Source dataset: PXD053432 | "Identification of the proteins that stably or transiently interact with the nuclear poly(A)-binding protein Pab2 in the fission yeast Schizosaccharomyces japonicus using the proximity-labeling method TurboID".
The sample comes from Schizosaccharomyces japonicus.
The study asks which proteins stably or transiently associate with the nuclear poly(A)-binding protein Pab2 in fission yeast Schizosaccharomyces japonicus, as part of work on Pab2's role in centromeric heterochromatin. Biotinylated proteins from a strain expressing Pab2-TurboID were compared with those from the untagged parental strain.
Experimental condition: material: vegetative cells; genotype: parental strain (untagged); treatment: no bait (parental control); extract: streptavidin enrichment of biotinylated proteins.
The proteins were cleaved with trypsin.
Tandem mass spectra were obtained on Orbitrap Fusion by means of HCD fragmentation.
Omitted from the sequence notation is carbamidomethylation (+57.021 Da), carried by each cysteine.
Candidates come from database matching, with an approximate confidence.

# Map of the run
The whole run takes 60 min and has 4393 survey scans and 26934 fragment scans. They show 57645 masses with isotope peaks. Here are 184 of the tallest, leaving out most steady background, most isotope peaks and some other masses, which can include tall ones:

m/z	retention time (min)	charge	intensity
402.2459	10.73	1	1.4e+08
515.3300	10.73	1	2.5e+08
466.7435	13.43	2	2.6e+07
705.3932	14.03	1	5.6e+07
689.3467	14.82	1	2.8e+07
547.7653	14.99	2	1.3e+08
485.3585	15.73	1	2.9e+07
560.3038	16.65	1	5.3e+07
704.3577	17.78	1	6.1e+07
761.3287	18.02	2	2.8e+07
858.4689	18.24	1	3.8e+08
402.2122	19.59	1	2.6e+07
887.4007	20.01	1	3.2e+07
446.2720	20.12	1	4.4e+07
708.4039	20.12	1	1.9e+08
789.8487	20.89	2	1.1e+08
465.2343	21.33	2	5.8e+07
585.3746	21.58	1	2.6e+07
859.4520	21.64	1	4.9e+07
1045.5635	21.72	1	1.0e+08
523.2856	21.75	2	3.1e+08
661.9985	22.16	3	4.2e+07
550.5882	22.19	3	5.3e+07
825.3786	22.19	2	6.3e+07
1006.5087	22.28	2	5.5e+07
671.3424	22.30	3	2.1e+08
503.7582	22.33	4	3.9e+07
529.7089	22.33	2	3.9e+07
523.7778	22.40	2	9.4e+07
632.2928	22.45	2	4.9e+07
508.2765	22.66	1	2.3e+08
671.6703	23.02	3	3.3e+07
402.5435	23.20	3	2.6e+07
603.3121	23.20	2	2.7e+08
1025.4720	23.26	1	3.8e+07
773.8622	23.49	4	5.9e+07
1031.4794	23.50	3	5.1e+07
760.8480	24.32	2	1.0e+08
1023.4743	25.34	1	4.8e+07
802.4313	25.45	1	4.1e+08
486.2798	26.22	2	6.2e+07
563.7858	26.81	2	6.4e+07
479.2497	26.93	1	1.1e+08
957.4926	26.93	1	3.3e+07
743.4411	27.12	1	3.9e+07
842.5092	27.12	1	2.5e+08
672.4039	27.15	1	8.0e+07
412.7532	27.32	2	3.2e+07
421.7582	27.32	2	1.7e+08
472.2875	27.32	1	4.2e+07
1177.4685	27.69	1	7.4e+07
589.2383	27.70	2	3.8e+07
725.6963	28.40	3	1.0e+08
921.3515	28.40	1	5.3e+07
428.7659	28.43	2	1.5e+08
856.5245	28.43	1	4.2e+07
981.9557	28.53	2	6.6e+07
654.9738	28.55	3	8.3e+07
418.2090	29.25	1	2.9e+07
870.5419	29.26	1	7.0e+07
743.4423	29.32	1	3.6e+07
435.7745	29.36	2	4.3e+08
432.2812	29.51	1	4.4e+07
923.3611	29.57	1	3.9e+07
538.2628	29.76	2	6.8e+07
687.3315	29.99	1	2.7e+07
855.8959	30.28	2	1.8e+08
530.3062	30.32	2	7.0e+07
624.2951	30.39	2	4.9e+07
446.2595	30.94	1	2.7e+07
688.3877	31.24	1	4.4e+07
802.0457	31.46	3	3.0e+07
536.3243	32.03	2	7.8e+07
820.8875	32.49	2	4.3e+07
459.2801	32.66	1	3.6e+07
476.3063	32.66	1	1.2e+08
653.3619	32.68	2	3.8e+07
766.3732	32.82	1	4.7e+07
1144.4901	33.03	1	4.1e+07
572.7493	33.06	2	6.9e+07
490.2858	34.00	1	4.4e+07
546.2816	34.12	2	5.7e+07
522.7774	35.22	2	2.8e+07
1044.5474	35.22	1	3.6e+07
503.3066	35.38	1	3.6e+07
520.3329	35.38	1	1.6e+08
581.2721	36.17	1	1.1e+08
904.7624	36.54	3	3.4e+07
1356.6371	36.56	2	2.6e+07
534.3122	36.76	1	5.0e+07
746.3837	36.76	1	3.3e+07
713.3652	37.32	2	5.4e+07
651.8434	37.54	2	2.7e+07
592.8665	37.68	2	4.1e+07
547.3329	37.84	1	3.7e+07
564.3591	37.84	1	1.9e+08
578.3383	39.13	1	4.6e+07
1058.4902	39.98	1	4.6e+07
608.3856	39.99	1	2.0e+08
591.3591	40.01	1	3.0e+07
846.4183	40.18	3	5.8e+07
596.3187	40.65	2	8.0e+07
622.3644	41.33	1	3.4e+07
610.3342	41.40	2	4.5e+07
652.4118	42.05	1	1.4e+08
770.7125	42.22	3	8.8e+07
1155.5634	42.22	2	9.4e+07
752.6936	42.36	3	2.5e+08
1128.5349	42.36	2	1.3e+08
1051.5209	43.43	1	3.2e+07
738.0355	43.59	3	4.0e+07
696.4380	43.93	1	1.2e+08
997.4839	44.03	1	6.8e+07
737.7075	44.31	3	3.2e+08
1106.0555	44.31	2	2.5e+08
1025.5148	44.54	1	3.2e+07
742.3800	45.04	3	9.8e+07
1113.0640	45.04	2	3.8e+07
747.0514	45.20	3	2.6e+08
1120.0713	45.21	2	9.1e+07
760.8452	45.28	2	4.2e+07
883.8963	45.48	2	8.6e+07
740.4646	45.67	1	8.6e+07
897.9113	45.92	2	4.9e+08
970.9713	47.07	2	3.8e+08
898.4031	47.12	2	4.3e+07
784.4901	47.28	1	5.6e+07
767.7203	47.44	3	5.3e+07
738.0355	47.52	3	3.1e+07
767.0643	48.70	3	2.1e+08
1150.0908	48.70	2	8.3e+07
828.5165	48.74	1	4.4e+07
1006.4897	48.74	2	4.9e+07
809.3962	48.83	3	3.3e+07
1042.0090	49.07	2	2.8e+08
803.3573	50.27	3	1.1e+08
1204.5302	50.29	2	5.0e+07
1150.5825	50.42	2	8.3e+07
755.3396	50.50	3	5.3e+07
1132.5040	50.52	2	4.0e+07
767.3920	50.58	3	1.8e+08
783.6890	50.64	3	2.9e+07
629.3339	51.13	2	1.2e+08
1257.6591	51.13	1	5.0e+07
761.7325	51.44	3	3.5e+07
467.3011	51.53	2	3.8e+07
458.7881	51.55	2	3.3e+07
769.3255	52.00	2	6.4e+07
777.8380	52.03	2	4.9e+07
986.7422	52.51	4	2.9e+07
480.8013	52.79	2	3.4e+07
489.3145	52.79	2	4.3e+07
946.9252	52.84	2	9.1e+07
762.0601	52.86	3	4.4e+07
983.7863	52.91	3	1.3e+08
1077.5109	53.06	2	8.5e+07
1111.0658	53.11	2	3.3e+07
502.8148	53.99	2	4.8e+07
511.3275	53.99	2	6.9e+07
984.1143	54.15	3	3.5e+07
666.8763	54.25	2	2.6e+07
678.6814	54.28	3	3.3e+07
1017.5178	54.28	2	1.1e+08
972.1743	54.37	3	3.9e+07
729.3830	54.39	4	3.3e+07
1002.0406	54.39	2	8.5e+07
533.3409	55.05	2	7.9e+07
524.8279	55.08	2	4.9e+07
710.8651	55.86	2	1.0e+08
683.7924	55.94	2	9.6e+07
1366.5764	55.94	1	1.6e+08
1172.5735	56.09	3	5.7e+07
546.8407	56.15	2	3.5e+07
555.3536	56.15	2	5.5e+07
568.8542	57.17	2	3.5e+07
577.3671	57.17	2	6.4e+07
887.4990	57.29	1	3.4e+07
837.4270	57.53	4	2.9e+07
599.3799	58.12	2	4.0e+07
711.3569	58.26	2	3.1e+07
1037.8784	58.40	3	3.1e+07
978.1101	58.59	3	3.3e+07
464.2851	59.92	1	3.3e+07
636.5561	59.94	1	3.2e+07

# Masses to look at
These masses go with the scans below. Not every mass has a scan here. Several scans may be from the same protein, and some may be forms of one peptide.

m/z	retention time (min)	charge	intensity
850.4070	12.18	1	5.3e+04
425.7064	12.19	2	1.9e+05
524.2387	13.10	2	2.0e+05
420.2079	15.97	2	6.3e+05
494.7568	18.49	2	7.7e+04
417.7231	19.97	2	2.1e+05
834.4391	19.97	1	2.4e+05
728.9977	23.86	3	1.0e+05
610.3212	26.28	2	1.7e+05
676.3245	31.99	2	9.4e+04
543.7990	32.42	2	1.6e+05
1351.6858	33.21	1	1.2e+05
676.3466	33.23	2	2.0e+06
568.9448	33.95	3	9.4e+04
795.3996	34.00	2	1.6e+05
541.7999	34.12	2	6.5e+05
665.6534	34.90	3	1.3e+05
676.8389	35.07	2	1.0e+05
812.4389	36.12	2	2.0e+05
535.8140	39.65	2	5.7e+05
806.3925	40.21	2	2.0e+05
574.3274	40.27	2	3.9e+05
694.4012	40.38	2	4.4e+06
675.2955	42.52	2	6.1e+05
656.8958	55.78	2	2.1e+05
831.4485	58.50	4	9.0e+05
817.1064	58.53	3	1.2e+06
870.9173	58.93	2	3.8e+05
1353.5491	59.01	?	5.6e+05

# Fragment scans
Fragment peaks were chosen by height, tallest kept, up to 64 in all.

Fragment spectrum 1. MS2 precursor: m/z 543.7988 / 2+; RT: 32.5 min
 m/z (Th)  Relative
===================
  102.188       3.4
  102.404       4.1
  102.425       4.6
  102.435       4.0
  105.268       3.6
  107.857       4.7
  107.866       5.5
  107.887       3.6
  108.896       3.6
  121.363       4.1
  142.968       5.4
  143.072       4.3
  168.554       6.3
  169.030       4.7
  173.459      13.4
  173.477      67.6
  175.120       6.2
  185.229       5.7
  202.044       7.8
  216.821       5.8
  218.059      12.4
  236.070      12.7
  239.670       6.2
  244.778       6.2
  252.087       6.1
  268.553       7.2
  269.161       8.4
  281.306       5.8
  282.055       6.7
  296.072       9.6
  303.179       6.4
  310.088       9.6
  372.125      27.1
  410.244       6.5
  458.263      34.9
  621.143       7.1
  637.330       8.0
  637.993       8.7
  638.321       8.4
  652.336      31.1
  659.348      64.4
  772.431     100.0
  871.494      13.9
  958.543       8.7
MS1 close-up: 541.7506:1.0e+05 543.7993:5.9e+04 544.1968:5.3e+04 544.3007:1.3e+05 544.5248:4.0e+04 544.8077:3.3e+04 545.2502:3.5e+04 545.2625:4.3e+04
Candidate: AGSVLDQIQR (prob. 99%)
Protein: GDP-mannose transporter (vrg4, B6JVD2)
Assigned peaks: 772.431: y6, 659.348: y5, 871.494: y7, 958.543: y8, 410.244: b5-H2O, 303.179: y2, 175.120: y1

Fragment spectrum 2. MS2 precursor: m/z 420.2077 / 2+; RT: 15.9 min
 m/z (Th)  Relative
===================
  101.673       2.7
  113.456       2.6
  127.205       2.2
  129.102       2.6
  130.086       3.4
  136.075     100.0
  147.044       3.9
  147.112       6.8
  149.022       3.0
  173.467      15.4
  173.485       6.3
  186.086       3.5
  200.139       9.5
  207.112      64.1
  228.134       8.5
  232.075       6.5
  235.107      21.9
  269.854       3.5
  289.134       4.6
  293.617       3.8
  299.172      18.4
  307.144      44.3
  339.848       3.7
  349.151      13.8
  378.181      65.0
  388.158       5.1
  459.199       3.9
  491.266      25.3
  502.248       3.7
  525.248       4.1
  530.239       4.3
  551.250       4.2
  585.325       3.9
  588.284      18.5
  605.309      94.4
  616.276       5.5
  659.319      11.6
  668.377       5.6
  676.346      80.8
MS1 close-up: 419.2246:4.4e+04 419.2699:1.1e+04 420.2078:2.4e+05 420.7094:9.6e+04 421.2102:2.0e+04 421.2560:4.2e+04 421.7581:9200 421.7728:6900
Candidate: YANIACK (prob. 99%)
Protein: 40S ribosomal protein S18 (rps18b, B6K1D5)
Assigned peaks: 136.075: immonium Y, 605.309: y5, 676.346: y6, 378.181: y3, 207.112: a2, 307.144: y2, 491.266: y4, 235.107: b2, 588.284: y5-NH3, 299.172: int ANI, 349.151: b3, 659.319: y6-NH3, 200.139: int NI-CO, 228.134: int NI, 147.112: y1, 232.075: int AC, 289.134: y2-H2O, 459.199: int NIAC, 186.086: int AN, 130.086: y1-NH3, 129.102: y1-H2O

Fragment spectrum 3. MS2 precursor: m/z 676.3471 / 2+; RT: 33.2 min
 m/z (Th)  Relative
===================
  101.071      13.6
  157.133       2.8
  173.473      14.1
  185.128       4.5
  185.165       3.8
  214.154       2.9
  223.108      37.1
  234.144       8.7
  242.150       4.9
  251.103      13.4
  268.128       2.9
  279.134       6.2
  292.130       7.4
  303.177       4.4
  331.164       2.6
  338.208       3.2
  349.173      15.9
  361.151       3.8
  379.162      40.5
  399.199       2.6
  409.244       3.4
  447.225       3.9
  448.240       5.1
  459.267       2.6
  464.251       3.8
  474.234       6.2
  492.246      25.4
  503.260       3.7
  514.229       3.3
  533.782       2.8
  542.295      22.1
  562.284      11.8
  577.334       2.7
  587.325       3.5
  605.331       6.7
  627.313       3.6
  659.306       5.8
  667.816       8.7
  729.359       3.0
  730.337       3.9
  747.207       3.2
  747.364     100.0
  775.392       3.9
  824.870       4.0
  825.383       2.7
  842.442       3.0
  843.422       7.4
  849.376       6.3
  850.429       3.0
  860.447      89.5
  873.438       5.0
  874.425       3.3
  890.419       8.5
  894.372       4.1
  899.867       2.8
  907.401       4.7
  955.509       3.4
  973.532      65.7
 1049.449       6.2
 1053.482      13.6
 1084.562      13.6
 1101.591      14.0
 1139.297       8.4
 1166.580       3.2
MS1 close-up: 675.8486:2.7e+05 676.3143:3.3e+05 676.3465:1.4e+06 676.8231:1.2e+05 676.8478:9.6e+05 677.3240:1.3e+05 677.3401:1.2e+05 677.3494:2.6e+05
Candidate: SYQLLANNVDSK (prob. 99%)
Protein: 40S ribosomal protein S18 (rps18b, B6K1D5)
Assigned peaks: 747.364: y7, 860.447: y8, 973.532: y9, 379.162: b3, 223.108: a2, 492.246: b4, 542.295: y10-H2O++, 349.173: y3, 1101.591: y10, 1084.562: y10-NH3, 101.071: immonium Q, 251.103: b2, 562.284: y5, 234.144: y2, 292.130: int YQ, 843.422: y8-NH3, 605.331: b5, 474.234: b4-H2O, 659.306: y6-NH3, 448.240: y4, 242.150: int QL, 185.128: int LA, 730.337: y7-NH3, 361.151: b3-H2O, 464.251: a4, 587.325: b5-H2O, 729.359: y7-H2O, 842.442: y8-H2O, 214.154: int QL-CO, 157.133: int LA-CO, 577.334: a5, 399.199: int ANNV, 331.164: y3-H2O

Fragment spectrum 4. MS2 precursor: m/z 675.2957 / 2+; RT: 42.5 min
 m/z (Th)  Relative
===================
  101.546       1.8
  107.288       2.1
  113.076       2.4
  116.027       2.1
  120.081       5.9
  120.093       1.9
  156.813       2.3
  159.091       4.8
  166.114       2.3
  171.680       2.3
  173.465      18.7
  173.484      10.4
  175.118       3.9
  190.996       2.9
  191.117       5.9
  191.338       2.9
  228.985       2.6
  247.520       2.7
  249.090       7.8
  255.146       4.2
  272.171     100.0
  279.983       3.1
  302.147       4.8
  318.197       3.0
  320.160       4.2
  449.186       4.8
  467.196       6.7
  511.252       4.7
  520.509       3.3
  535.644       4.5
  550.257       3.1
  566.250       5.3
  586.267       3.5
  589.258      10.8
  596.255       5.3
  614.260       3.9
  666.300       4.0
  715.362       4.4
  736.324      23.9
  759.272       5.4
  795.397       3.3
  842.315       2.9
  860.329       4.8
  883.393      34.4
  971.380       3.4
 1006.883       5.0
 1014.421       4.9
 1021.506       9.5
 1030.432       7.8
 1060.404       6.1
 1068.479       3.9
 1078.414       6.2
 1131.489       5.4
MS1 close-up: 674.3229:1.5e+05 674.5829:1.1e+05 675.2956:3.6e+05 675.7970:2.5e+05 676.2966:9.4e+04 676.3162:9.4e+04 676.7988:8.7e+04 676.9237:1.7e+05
Candidate: FATM(+15.99)FFDSDPR (prob. 99%)
Protein: Glycerol-3-phosphate dehydrogenase [NAD(+)] (gpd1, B6JVJ6)
Assigned peaks: 272.171: y2, 883.393: y7, 736.324: y6, 589.258: y5, 1030.432: y8, 249.090: int TM(+15.99), 467.196: b4, 1078.414: b9, 1060.404: b9-H2O, 191.117: a2, 120.081: immonium F, 1131.489: y9, 566.250: y9++, 596.255: b5-H2O, 1014.421: b9-CH4SO, 302.147: b3-H2O, 449.186: b4-H2O, 320.160: b3, 255.146: y2-NH3, 175.118: y1, 614.260: b5, 586.267: a5

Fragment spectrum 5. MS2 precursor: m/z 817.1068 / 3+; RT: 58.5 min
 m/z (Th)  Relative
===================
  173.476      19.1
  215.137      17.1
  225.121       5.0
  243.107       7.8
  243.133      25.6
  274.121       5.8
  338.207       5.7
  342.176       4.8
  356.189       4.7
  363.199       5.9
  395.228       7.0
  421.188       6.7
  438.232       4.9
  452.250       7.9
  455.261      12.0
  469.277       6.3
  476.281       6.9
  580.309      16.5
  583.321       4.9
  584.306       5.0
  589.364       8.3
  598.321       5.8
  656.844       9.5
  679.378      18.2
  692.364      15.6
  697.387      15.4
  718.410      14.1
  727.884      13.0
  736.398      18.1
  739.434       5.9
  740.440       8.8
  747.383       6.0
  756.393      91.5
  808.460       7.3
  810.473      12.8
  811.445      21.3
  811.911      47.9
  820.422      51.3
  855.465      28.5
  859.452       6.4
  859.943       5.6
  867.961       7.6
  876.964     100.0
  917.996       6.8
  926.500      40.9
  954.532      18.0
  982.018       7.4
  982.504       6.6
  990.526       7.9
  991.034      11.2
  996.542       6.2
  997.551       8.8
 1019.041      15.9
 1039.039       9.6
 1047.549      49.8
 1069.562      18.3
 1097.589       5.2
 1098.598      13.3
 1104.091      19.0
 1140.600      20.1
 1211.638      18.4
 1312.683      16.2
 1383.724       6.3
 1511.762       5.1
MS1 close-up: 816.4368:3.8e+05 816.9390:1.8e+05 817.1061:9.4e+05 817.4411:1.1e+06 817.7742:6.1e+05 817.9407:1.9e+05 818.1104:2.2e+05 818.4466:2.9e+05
Candidate: ELLGGQVLQGAATAADVHELLTSR (prob. 99%)
Protein: Glycerol-3-phosphate dehydrogenase [NAD(+)] (gpd1, B6JVJ6)
Assigned peaks: 876.964: y17++, 756.393: y15++, 820.422: y16++, 1047.549: y21++, 811.911: y16-NH3++, 926.500: y18++, 855.465: y7, 243.133: b2, 1140.600: y10, 1104.091: y22++, 1211.638: y11, 1069.562: y9, 679.378: b7-H2O, 736.398: y22+++, 954.532: y8, 215.137: a2, 580.309: b6-H2O, 1312.683: y12, 1019.041: y20++, 692.364: y13++, 697.387: b7, 718.410: y6, 727.884: y14++, 810.473: b8, 991.034: y19++ isotope, 1039.039: y21-NH3++, 656.844: y12++, 589.364: y5, 452.250: b5-H2O, 990.526: y19++, 243.107: int GGQ, 867.961: y17-H2O++, 982.018: y19-NH3++, 395.228: b4-H2O, 476.281: y4, 917.996: y18-NH3++, 1383.724: y13, 469.277: int QVLQ, 747.383: y15-H2O++, 363.199: y3, 598.321: b6, 338.207: b3-H2O, 1511.762: y15, 225.121: b2-H2O, 342.176: int GGQV

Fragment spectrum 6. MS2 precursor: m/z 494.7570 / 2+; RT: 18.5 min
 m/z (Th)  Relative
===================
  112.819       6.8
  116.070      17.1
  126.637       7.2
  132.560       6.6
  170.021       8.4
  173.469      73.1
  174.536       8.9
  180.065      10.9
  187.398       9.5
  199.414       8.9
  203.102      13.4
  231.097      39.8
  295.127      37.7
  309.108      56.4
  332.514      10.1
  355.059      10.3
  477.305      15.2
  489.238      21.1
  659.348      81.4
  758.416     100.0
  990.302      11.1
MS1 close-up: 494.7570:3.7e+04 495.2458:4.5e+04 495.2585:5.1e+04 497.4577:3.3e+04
Candidate: TEVGIQADR (prob. 90%)
Protein: DNA-directed RNA polymerases I and III subunit RPAC1 (rpc40, B6JXY4)
Assigned peaks: 758.416: y7, 659.348: y6, 231.097: b2, 489.238: y4, 203.102: a2

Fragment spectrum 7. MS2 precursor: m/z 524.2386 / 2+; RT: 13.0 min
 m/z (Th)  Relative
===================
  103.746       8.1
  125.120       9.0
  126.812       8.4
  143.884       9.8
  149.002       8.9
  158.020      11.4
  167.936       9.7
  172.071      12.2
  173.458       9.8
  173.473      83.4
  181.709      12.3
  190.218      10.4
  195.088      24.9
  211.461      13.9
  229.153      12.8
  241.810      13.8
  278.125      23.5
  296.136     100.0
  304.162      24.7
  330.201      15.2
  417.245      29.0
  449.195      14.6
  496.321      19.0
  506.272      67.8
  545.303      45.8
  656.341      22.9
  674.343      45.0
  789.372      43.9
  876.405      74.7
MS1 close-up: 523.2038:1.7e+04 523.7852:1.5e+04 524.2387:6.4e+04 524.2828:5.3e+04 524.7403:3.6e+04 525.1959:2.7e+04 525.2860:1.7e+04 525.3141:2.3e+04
Candidate: GNSDEQLER (prob. 99%)
Protein: Tubulin beta chain (nda3, B6K5M7)
Assigned peaks: 876.405: y7, 545.303: y4, 674.343: y5, 789.372: y6, 417.245: y3, 304.162: y2, 656.341: y5-H2O, 172.071: b2

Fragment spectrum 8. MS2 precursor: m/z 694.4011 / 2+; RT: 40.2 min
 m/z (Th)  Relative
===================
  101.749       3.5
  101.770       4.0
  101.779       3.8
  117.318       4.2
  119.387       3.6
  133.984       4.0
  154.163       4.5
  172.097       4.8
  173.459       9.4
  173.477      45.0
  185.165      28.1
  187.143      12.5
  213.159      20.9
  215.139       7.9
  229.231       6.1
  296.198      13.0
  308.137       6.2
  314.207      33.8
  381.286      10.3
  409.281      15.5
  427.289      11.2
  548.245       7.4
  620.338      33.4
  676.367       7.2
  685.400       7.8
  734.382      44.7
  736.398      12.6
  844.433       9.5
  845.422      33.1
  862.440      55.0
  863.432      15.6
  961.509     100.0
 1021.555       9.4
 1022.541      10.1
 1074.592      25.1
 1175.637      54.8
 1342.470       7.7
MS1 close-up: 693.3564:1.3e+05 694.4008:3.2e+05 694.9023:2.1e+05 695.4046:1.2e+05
Candidate: LVTIVQNPTQFK (prob. 99%)
Protein: 40S ribosomal protein S18 (rps18b, B6K1D5)
Assigned peaks: 961.509: y8, 862.440: y7, 1175.637: y10, 734.382: y6, 314.207: b3, 620.338: y5, 185.165: a2, 1074.592: y9, 213.159: b2, 409.281: b4-H2O, 296.198: b3-H2O, 187.143: int TI-CO, 427.289: b4, 844.433: y7-H2O, 215.139: int TI, 685.400: precursor-H2O++

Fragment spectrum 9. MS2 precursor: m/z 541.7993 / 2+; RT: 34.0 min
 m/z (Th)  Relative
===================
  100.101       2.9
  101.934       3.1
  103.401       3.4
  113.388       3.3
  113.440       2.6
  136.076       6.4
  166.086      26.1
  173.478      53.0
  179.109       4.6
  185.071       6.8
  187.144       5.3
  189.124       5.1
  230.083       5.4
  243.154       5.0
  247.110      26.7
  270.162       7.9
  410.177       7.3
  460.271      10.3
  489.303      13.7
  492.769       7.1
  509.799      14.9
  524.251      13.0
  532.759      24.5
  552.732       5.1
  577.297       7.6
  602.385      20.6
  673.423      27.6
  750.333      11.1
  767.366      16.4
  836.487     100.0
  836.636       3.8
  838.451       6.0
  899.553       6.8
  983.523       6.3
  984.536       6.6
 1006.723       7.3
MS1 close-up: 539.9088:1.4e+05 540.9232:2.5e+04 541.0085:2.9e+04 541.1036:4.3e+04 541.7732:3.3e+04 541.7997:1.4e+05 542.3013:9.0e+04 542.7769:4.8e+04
Candidate: VM(+15.99)YALTQIK (prob. 99%)
Protein: 40S ribosomal protein S18 (rps18b, B6K1D5)
Assigned peaks: 836.487: y7, 673.423: y6, 247.110: b2, 602.385: y5, 509.799: precursor-CH4SO++, 489.303: y4, 410.177: b3, 136.076: immonium Y, 983.523: y8

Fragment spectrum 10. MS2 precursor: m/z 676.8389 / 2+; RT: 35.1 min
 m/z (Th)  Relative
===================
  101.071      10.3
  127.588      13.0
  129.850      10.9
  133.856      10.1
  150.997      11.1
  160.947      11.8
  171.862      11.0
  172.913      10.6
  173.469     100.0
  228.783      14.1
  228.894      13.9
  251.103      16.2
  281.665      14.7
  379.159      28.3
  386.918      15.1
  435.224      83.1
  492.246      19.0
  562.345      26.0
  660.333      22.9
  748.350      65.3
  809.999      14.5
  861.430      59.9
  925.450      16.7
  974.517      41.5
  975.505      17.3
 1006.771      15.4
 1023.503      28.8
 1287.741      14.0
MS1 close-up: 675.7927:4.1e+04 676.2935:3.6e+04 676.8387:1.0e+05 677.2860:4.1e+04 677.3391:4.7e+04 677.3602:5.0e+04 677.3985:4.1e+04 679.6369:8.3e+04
Candidate: SYQLLANN(+0.98)VDSK (prob. 45%); or SYQLLAN(+0.98)NVDSK (prob. 40%)
Protein: 40S ribosomal protein S18 (rps18b, B6K1D5)
Assigned peaks under the best match: 748.350: y7, 861.430: y8, 974.517: y9, 379.159: b3, 492.246: b4, 251.103: b2, 101.071: immonium Q

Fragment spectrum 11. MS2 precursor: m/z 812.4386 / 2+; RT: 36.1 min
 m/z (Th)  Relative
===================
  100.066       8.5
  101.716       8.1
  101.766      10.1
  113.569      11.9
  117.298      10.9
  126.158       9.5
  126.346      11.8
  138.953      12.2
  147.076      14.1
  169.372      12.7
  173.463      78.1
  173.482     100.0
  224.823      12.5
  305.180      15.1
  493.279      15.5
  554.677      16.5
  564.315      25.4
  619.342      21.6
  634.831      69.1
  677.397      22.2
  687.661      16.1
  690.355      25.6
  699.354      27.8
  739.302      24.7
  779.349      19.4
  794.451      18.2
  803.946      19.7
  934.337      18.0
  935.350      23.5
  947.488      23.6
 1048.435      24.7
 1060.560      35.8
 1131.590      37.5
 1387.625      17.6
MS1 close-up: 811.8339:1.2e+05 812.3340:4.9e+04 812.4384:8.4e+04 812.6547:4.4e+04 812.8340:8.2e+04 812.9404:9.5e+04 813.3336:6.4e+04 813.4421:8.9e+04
Candidate: LLEHALEQASNISAK (prob. 99%)
Protein: N-acetyltransferase (naa50, B6K108)
Assigned peaks: 634.831: y12++, 1131.590: y11, 1060.560: y10, 699.354: y13++, 690.355: y13-H2O++, 564.315: b5, 947.488: y9, 677.397: b6, 619.342: y6, 493.279: b4, 305.180: y3

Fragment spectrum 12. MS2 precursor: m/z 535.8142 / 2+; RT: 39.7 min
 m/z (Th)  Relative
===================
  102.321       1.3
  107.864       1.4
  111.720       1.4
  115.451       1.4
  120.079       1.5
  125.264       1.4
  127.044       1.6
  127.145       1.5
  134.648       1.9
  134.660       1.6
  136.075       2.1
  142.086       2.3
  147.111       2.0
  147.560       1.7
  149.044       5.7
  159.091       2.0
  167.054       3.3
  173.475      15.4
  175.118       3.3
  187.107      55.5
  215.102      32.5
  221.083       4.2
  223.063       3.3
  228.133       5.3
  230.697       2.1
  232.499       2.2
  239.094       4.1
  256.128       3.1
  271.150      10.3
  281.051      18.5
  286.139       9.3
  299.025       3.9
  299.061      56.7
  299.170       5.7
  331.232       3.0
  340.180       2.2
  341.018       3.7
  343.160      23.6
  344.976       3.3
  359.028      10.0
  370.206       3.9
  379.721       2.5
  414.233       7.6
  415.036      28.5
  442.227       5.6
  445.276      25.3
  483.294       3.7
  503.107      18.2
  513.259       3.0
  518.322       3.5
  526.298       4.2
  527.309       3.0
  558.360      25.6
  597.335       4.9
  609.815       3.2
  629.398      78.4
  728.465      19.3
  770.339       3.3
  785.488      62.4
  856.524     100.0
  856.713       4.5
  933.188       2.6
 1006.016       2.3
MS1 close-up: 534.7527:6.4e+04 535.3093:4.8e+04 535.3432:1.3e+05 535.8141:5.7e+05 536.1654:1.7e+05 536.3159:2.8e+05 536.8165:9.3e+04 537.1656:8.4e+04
Candidate: DVAGVALGGALK (prob. 99%)
Protein: Glycerol-3-phosphate dehydrogenase [NAD(+)] (gpd1, B6JVJ6)
Assigned peaks: 856.524: y10, 629.398: y7, 785.488: y9, 187.107: a2, 215.102: b2, 558.360: y6, 445.276: y5, 343.160: b4, 728.465: y8, 286.139: b3, 414.233: a5, 299.170: int AGVA, 442.227: b5, 228.133: int VAG, 513.259: b6, 331.232: y3, 147.111: y1

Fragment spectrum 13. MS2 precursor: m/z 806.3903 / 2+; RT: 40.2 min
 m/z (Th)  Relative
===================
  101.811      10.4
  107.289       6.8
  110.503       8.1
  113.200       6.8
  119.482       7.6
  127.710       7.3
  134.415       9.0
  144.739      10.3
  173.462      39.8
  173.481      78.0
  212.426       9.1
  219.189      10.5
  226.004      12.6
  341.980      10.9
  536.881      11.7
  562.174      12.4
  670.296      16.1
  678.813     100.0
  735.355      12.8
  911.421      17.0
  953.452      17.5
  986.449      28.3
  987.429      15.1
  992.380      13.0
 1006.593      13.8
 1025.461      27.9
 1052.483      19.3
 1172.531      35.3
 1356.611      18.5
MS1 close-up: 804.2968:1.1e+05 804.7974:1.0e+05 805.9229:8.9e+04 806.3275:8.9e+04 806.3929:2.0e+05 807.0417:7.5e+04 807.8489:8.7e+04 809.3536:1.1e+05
Candidate: AALPSFNSTFNNSNK (prob. 90%)
Protein: DUF953 family protein (SJAG_00489, B6JVS3)
Assigned peaks: 678.813: y12++, 1172.531: y10, 1025.461: y9, 1356.611: y12, 911.421: y8, 670.296: y12-NH3++, 735.355: y13++

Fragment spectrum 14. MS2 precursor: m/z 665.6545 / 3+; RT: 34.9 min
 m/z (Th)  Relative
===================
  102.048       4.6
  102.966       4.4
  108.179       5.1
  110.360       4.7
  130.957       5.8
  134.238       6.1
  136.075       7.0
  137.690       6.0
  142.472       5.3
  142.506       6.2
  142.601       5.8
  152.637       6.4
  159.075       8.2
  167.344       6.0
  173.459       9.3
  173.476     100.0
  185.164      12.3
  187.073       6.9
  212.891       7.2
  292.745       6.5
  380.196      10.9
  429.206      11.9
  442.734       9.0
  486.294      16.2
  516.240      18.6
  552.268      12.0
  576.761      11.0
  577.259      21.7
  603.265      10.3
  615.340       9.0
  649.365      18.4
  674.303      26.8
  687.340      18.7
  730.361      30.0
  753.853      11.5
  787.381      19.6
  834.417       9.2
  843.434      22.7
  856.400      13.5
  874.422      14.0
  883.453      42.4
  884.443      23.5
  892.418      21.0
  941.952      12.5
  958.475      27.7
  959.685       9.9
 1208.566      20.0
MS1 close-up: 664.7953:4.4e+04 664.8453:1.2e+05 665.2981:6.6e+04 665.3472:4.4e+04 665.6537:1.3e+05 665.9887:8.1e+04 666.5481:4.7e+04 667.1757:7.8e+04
Candidate: DAAAHHAISYDLDEPLEK (prob. 99%)
Protein: Calnexin Cnx1 (cnx1, B6K0X6)
Assigned peaks: 730.361: y6, 958.475: y8, 674.303: b7, 843.434: y7, 1208.566: y10, 787.381: b8, 486.294: y4, 874.422: b9, 856.400: b9-H2O, 552.268: y9-H2O++, 576.761: b11++, 603.265: b6, 615.340: y5, 159.075: a2, 136.075: immonium Y, 187.073: b2

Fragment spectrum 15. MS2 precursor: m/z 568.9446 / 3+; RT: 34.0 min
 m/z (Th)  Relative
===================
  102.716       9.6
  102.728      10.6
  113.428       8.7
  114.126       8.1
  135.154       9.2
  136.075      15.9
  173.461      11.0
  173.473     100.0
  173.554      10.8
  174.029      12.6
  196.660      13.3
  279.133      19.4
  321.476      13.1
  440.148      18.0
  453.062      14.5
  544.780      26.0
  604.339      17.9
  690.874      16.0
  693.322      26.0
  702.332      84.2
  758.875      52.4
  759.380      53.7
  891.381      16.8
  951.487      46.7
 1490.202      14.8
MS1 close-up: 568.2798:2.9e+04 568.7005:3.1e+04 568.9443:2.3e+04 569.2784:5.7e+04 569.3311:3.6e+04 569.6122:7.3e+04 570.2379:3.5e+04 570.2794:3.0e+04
Candidate: STIADEHGLDASGIYR (prob. 90%)
Protein: Tubulin beta chain (nda3, B6K5M7)
Assigned peaks: 702.332: y13++, 759.380: y14++ isotope, 758.875: y14++, 951.487: y9, 693.322: y13-H2O++, 544.780: y10++, 136.075: immonium Y

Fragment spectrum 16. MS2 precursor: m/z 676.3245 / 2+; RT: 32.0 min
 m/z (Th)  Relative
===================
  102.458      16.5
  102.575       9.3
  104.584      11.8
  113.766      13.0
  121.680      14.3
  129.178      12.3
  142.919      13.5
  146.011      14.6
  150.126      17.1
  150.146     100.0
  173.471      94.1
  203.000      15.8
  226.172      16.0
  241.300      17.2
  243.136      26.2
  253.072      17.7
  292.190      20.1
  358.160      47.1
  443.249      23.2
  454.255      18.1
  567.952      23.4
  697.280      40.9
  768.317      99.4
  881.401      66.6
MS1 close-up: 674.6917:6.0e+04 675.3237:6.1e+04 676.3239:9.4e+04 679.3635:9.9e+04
Candidate: LEDLIASCSTDK (prob. 90%)
Protein: Amidophosphoribosyltransferase (ade4, B6JYK0)
Assigned peaks: 768.317: y7, 881.401: y8, 358.160: b3, 697.280: y6, 243.136: b2

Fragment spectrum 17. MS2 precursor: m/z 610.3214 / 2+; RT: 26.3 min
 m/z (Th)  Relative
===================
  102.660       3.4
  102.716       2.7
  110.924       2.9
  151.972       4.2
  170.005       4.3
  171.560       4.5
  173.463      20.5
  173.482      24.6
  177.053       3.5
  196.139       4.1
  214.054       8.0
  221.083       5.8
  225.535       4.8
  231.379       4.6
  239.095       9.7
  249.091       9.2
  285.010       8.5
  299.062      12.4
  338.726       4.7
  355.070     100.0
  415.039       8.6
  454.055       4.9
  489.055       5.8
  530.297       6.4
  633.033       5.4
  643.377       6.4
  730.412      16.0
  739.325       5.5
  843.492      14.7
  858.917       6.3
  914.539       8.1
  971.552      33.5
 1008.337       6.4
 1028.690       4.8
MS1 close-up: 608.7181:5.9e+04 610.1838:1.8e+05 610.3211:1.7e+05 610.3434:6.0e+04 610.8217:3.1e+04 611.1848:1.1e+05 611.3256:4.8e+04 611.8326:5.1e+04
Candidate: TM(+15.99)GALSITANPK (prob. 99%)
Protein: acetylornithine transaminase (arg1, B6JX94)
Assigned peaks: 971.552: y10, 730.412: y7, 843.492: y8, 249.091: b2, 914.539: y9, 530.297: y5, 643.377: y6

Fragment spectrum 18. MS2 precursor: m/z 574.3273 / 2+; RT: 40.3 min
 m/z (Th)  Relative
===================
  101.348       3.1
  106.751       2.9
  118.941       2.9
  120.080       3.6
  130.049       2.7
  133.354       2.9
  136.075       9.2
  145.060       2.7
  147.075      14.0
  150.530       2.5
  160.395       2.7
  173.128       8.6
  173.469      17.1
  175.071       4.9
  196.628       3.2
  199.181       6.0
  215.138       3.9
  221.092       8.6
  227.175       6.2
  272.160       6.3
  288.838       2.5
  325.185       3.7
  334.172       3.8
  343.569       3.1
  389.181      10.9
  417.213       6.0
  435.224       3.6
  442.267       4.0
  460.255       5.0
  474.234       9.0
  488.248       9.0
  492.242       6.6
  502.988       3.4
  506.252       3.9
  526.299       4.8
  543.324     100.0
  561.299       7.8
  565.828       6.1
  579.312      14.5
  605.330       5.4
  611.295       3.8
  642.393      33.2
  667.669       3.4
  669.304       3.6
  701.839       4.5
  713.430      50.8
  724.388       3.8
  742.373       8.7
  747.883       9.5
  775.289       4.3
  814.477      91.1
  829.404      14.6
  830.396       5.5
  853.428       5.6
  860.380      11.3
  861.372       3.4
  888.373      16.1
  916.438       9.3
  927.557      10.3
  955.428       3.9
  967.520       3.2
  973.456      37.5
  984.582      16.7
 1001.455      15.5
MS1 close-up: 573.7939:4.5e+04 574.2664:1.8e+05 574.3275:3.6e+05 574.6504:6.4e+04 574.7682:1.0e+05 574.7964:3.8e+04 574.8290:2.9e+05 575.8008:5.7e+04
Candidate: YGITAVPTLGR (prob. 99%)
Protein: DUF953 family protein (SJAG_00489, B6JVS3)
Assigned peaks: 543.324: y5, 814.477: y8, 713.430: y7, 642.393: y6, 984.582: y10, 927.557: y9, 136.075: immonium Y, 488.248: b5-H2O, 221.092: b2, 272.160: int GIT, 417.213: b4-H2O, 605.330: b6, 526.299: y5-NH3, 215.138: int IT, 334.172: b3, 435.224: b4

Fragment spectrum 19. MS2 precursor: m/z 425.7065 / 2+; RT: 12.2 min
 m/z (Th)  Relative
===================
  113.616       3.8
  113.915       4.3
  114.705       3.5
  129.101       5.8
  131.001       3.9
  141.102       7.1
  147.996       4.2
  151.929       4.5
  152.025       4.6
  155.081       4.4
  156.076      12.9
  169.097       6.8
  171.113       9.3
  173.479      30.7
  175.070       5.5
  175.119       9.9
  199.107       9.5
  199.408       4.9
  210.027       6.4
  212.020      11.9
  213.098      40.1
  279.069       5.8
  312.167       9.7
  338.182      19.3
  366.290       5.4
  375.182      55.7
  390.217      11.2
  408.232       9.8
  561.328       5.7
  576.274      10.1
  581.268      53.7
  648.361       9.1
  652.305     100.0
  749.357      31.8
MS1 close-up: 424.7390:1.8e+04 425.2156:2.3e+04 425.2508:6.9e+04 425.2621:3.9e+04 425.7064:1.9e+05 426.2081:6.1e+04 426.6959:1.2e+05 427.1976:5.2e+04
Candidate: TPANEYR (prob. 98%)
Protein: DUF953 family protein (SJAG_00489, B6JVS3)
Assigned peaks: 652.305: y5, 375.182: y6++, 581.268: y4, 749.357: y6, 338.182: y2, 175.119: y1, 199.107: b2, 171.113: a2, 141.102: int PA-CO, 169.097: int PA

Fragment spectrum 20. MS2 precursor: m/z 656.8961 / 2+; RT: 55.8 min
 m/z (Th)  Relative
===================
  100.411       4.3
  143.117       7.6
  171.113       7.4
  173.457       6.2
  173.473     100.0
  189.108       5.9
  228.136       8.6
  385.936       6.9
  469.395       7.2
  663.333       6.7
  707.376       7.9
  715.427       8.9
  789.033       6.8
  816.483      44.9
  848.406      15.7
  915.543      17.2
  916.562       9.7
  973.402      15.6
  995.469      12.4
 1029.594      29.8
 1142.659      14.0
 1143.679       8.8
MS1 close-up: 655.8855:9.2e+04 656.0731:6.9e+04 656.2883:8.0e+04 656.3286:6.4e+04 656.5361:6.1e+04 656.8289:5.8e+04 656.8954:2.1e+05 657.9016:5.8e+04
Candidate: AVINVTIDNLLK (prob. 90%)
Protein: N-acetyl-gamma-glutamyl-phosphate reductase/acetylglutamate kinase (arg11, B6JW66)
Assigned peaks: 816.483: y7, 1029.594: y9, 915.543: y8, 1142.659: y10, 715.427: y6, 143.117: a2, 171.113: b2

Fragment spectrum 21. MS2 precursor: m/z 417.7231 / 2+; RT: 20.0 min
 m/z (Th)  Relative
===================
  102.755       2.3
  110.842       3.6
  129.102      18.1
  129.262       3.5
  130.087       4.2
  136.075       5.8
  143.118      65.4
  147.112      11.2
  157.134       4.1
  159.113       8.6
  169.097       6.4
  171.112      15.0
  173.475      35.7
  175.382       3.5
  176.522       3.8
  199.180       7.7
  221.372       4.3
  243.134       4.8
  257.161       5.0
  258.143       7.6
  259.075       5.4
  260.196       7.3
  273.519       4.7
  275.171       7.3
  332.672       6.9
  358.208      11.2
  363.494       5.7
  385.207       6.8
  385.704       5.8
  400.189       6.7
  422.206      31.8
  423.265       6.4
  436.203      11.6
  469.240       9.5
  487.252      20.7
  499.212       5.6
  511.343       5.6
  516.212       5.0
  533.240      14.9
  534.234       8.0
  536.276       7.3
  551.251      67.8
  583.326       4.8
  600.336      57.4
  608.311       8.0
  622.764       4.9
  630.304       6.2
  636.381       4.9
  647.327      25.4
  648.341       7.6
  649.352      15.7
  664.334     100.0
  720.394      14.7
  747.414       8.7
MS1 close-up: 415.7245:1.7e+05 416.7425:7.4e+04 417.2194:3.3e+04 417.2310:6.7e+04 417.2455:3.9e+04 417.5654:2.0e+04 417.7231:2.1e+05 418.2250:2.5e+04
Candidate: GLLEM(+15.99)QK (prob. 90%)
Protein: Glycerol-3-phosphate dehydrogenase [NAD(+)] (gpd1, B6JVJ6)
Assigned peaks: 664.334: y5, 551.251: y4, 143.118: a2, 600.336: y5-CH4SO, 422.206: y3, 487.252: y4-CH4SO, 129.102: y1-H2O, 171.112: b2, 533.240: y4-H2O, 147.112: y1, 358.208: y3-CH4SO, 258.143: y2-NH3, 275.171: y2, 332.672: y5++, 257.161: y2-H2O, 243.134: int LE, 130.087: y1-NH3

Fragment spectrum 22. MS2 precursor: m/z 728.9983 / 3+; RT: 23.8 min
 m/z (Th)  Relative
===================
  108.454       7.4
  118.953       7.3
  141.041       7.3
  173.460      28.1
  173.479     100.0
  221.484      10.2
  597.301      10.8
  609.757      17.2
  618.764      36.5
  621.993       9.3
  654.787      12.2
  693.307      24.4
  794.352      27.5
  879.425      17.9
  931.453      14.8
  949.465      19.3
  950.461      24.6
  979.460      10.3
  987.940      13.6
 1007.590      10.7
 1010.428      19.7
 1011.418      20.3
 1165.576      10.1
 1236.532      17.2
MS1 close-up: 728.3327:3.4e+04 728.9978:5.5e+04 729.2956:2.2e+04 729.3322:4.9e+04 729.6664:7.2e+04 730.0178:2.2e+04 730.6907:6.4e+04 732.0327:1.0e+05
Candidate: GKDVEVSYAPESETGDSAESK (prob. 60%)
Protein: Calnexin Cnx1 (cnx1, B6K0X6), if the peptide is right
Assigned peaks: 618.764: y12++, 794.352: y8, 693.307: y7, 1011.418: b20-NH3++, 1010.428: y10, 949.465: b9, 1236.532: y12, 609.757: y12-H2O++, 931.453: b9-H2O

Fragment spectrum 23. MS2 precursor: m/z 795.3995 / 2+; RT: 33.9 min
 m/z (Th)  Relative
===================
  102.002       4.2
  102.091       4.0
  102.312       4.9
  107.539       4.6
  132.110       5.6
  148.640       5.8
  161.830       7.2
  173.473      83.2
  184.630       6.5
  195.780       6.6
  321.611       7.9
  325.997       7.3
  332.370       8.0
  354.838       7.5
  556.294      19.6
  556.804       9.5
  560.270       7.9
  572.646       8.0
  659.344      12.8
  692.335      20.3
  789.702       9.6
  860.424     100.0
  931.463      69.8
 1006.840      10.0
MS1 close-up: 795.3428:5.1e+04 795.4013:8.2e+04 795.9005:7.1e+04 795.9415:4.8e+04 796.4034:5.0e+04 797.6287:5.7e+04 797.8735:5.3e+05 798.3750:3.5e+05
Candidate: SALSSNVAPAPGSFER (prob. 90%)
Protein: V-type proton ATPase catalytic subunit A (vma1, B6JY11)
Assigned peaks: 860.424: y8, 931.463: y9, 692.335: y6, 659.344: b7, 560.270: b6

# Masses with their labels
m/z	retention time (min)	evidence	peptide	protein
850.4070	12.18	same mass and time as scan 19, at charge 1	TPANEYR	DUF953 family protein (B6JVS3)
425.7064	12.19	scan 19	TPANEYR	DUF953 family protein (B6JVS3)
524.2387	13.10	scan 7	GNSDEQLER	nda3
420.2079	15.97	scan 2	YANIACK	rps18b
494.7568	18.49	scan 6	TEVGIQADR	rpc40
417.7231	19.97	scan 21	GLLEM(+15.99)QK	gpd1
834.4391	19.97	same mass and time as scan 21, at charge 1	GLLEM(+15.99)QK	gpd1
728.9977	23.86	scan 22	GKDVEVSYAPESETGDSAESK (uncertain)	cnx1, if the peptide is right
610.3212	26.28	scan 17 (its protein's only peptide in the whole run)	TM(+15.99)GALSITANPK	arg1 (rests on one peptide)
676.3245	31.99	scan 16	LEDLIASCSTDK	ade4
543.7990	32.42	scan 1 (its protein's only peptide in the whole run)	AGSVLDQIQR	vrg4 (rests on one peptide)
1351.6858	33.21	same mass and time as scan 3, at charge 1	SYQLLANNVDSK	rps18b
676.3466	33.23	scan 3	SYQLLANNVDSK	rps18b
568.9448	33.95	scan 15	STIADEHGLDASGIYR	nda3
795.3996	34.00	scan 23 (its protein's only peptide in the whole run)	SALSSNVAPAPGSFER	vma1 (rests on one peptide)
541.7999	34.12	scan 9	VM(+15.99)YALTQIK	rps18b
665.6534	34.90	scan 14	DAAAHHAISYDLDEPLEK	cnx1
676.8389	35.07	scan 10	SYQLLANN(+0.98)VDSK (site uncertain)	rps18b
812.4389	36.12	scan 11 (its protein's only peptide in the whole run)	LLEHALEQASNISAK	naa50 (rests on one peptide)
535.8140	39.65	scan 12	DVAGVALGGALK	gpd1
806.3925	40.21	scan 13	AALPSFNSTFNNSNK	DUF953 family protein (B6JVS3)
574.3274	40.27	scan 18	YGITAVPTLGR	DUF953 family protein (B6JVS3)
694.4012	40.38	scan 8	LVTIVQNPTQFK	rps18b
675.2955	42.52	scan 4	FATM(+15.99)FFDSDPR	gpd1
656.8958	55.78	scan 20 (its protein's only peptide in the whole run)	AVINVTIDNLLK	arg11 (rests on one peptide)
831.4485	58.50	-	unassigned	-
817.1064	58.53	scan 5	ELLGGQVLQGAATAADVHELLTSR	gpd1
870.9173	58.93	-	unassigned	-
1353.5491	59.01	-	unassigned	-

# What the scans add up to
- Scans 2, 3, 8, 9 and 10: 4 peptides of 40S ribosomal protein S18 (rps18b, B6K1D5). These scans cover residues 26-34, 40-46, 67-78 and 95-106 of its 152 residues.
- Scans 4, 5, 12 and 21: 4 peptides of Glycerol-3-phosphate dehydrogenase [NAD(+)] (gpd1, B6JVJ6). These scans cover residues 219-230, 257-274 and 315-338 of its 385 residues.
- Scans 7 and 15: 2 peptides of Tubulin beta chain (nda3, B6K5M7). These scans cover residues 22-46 of its 448 residues.
- Scans 13, 18 and 19: 3 peptides of DUF953 family protein (SJAG_00489, B6JVS3). These scans cover residues 45-59, 75-81 and 84-94 of its 124 residues.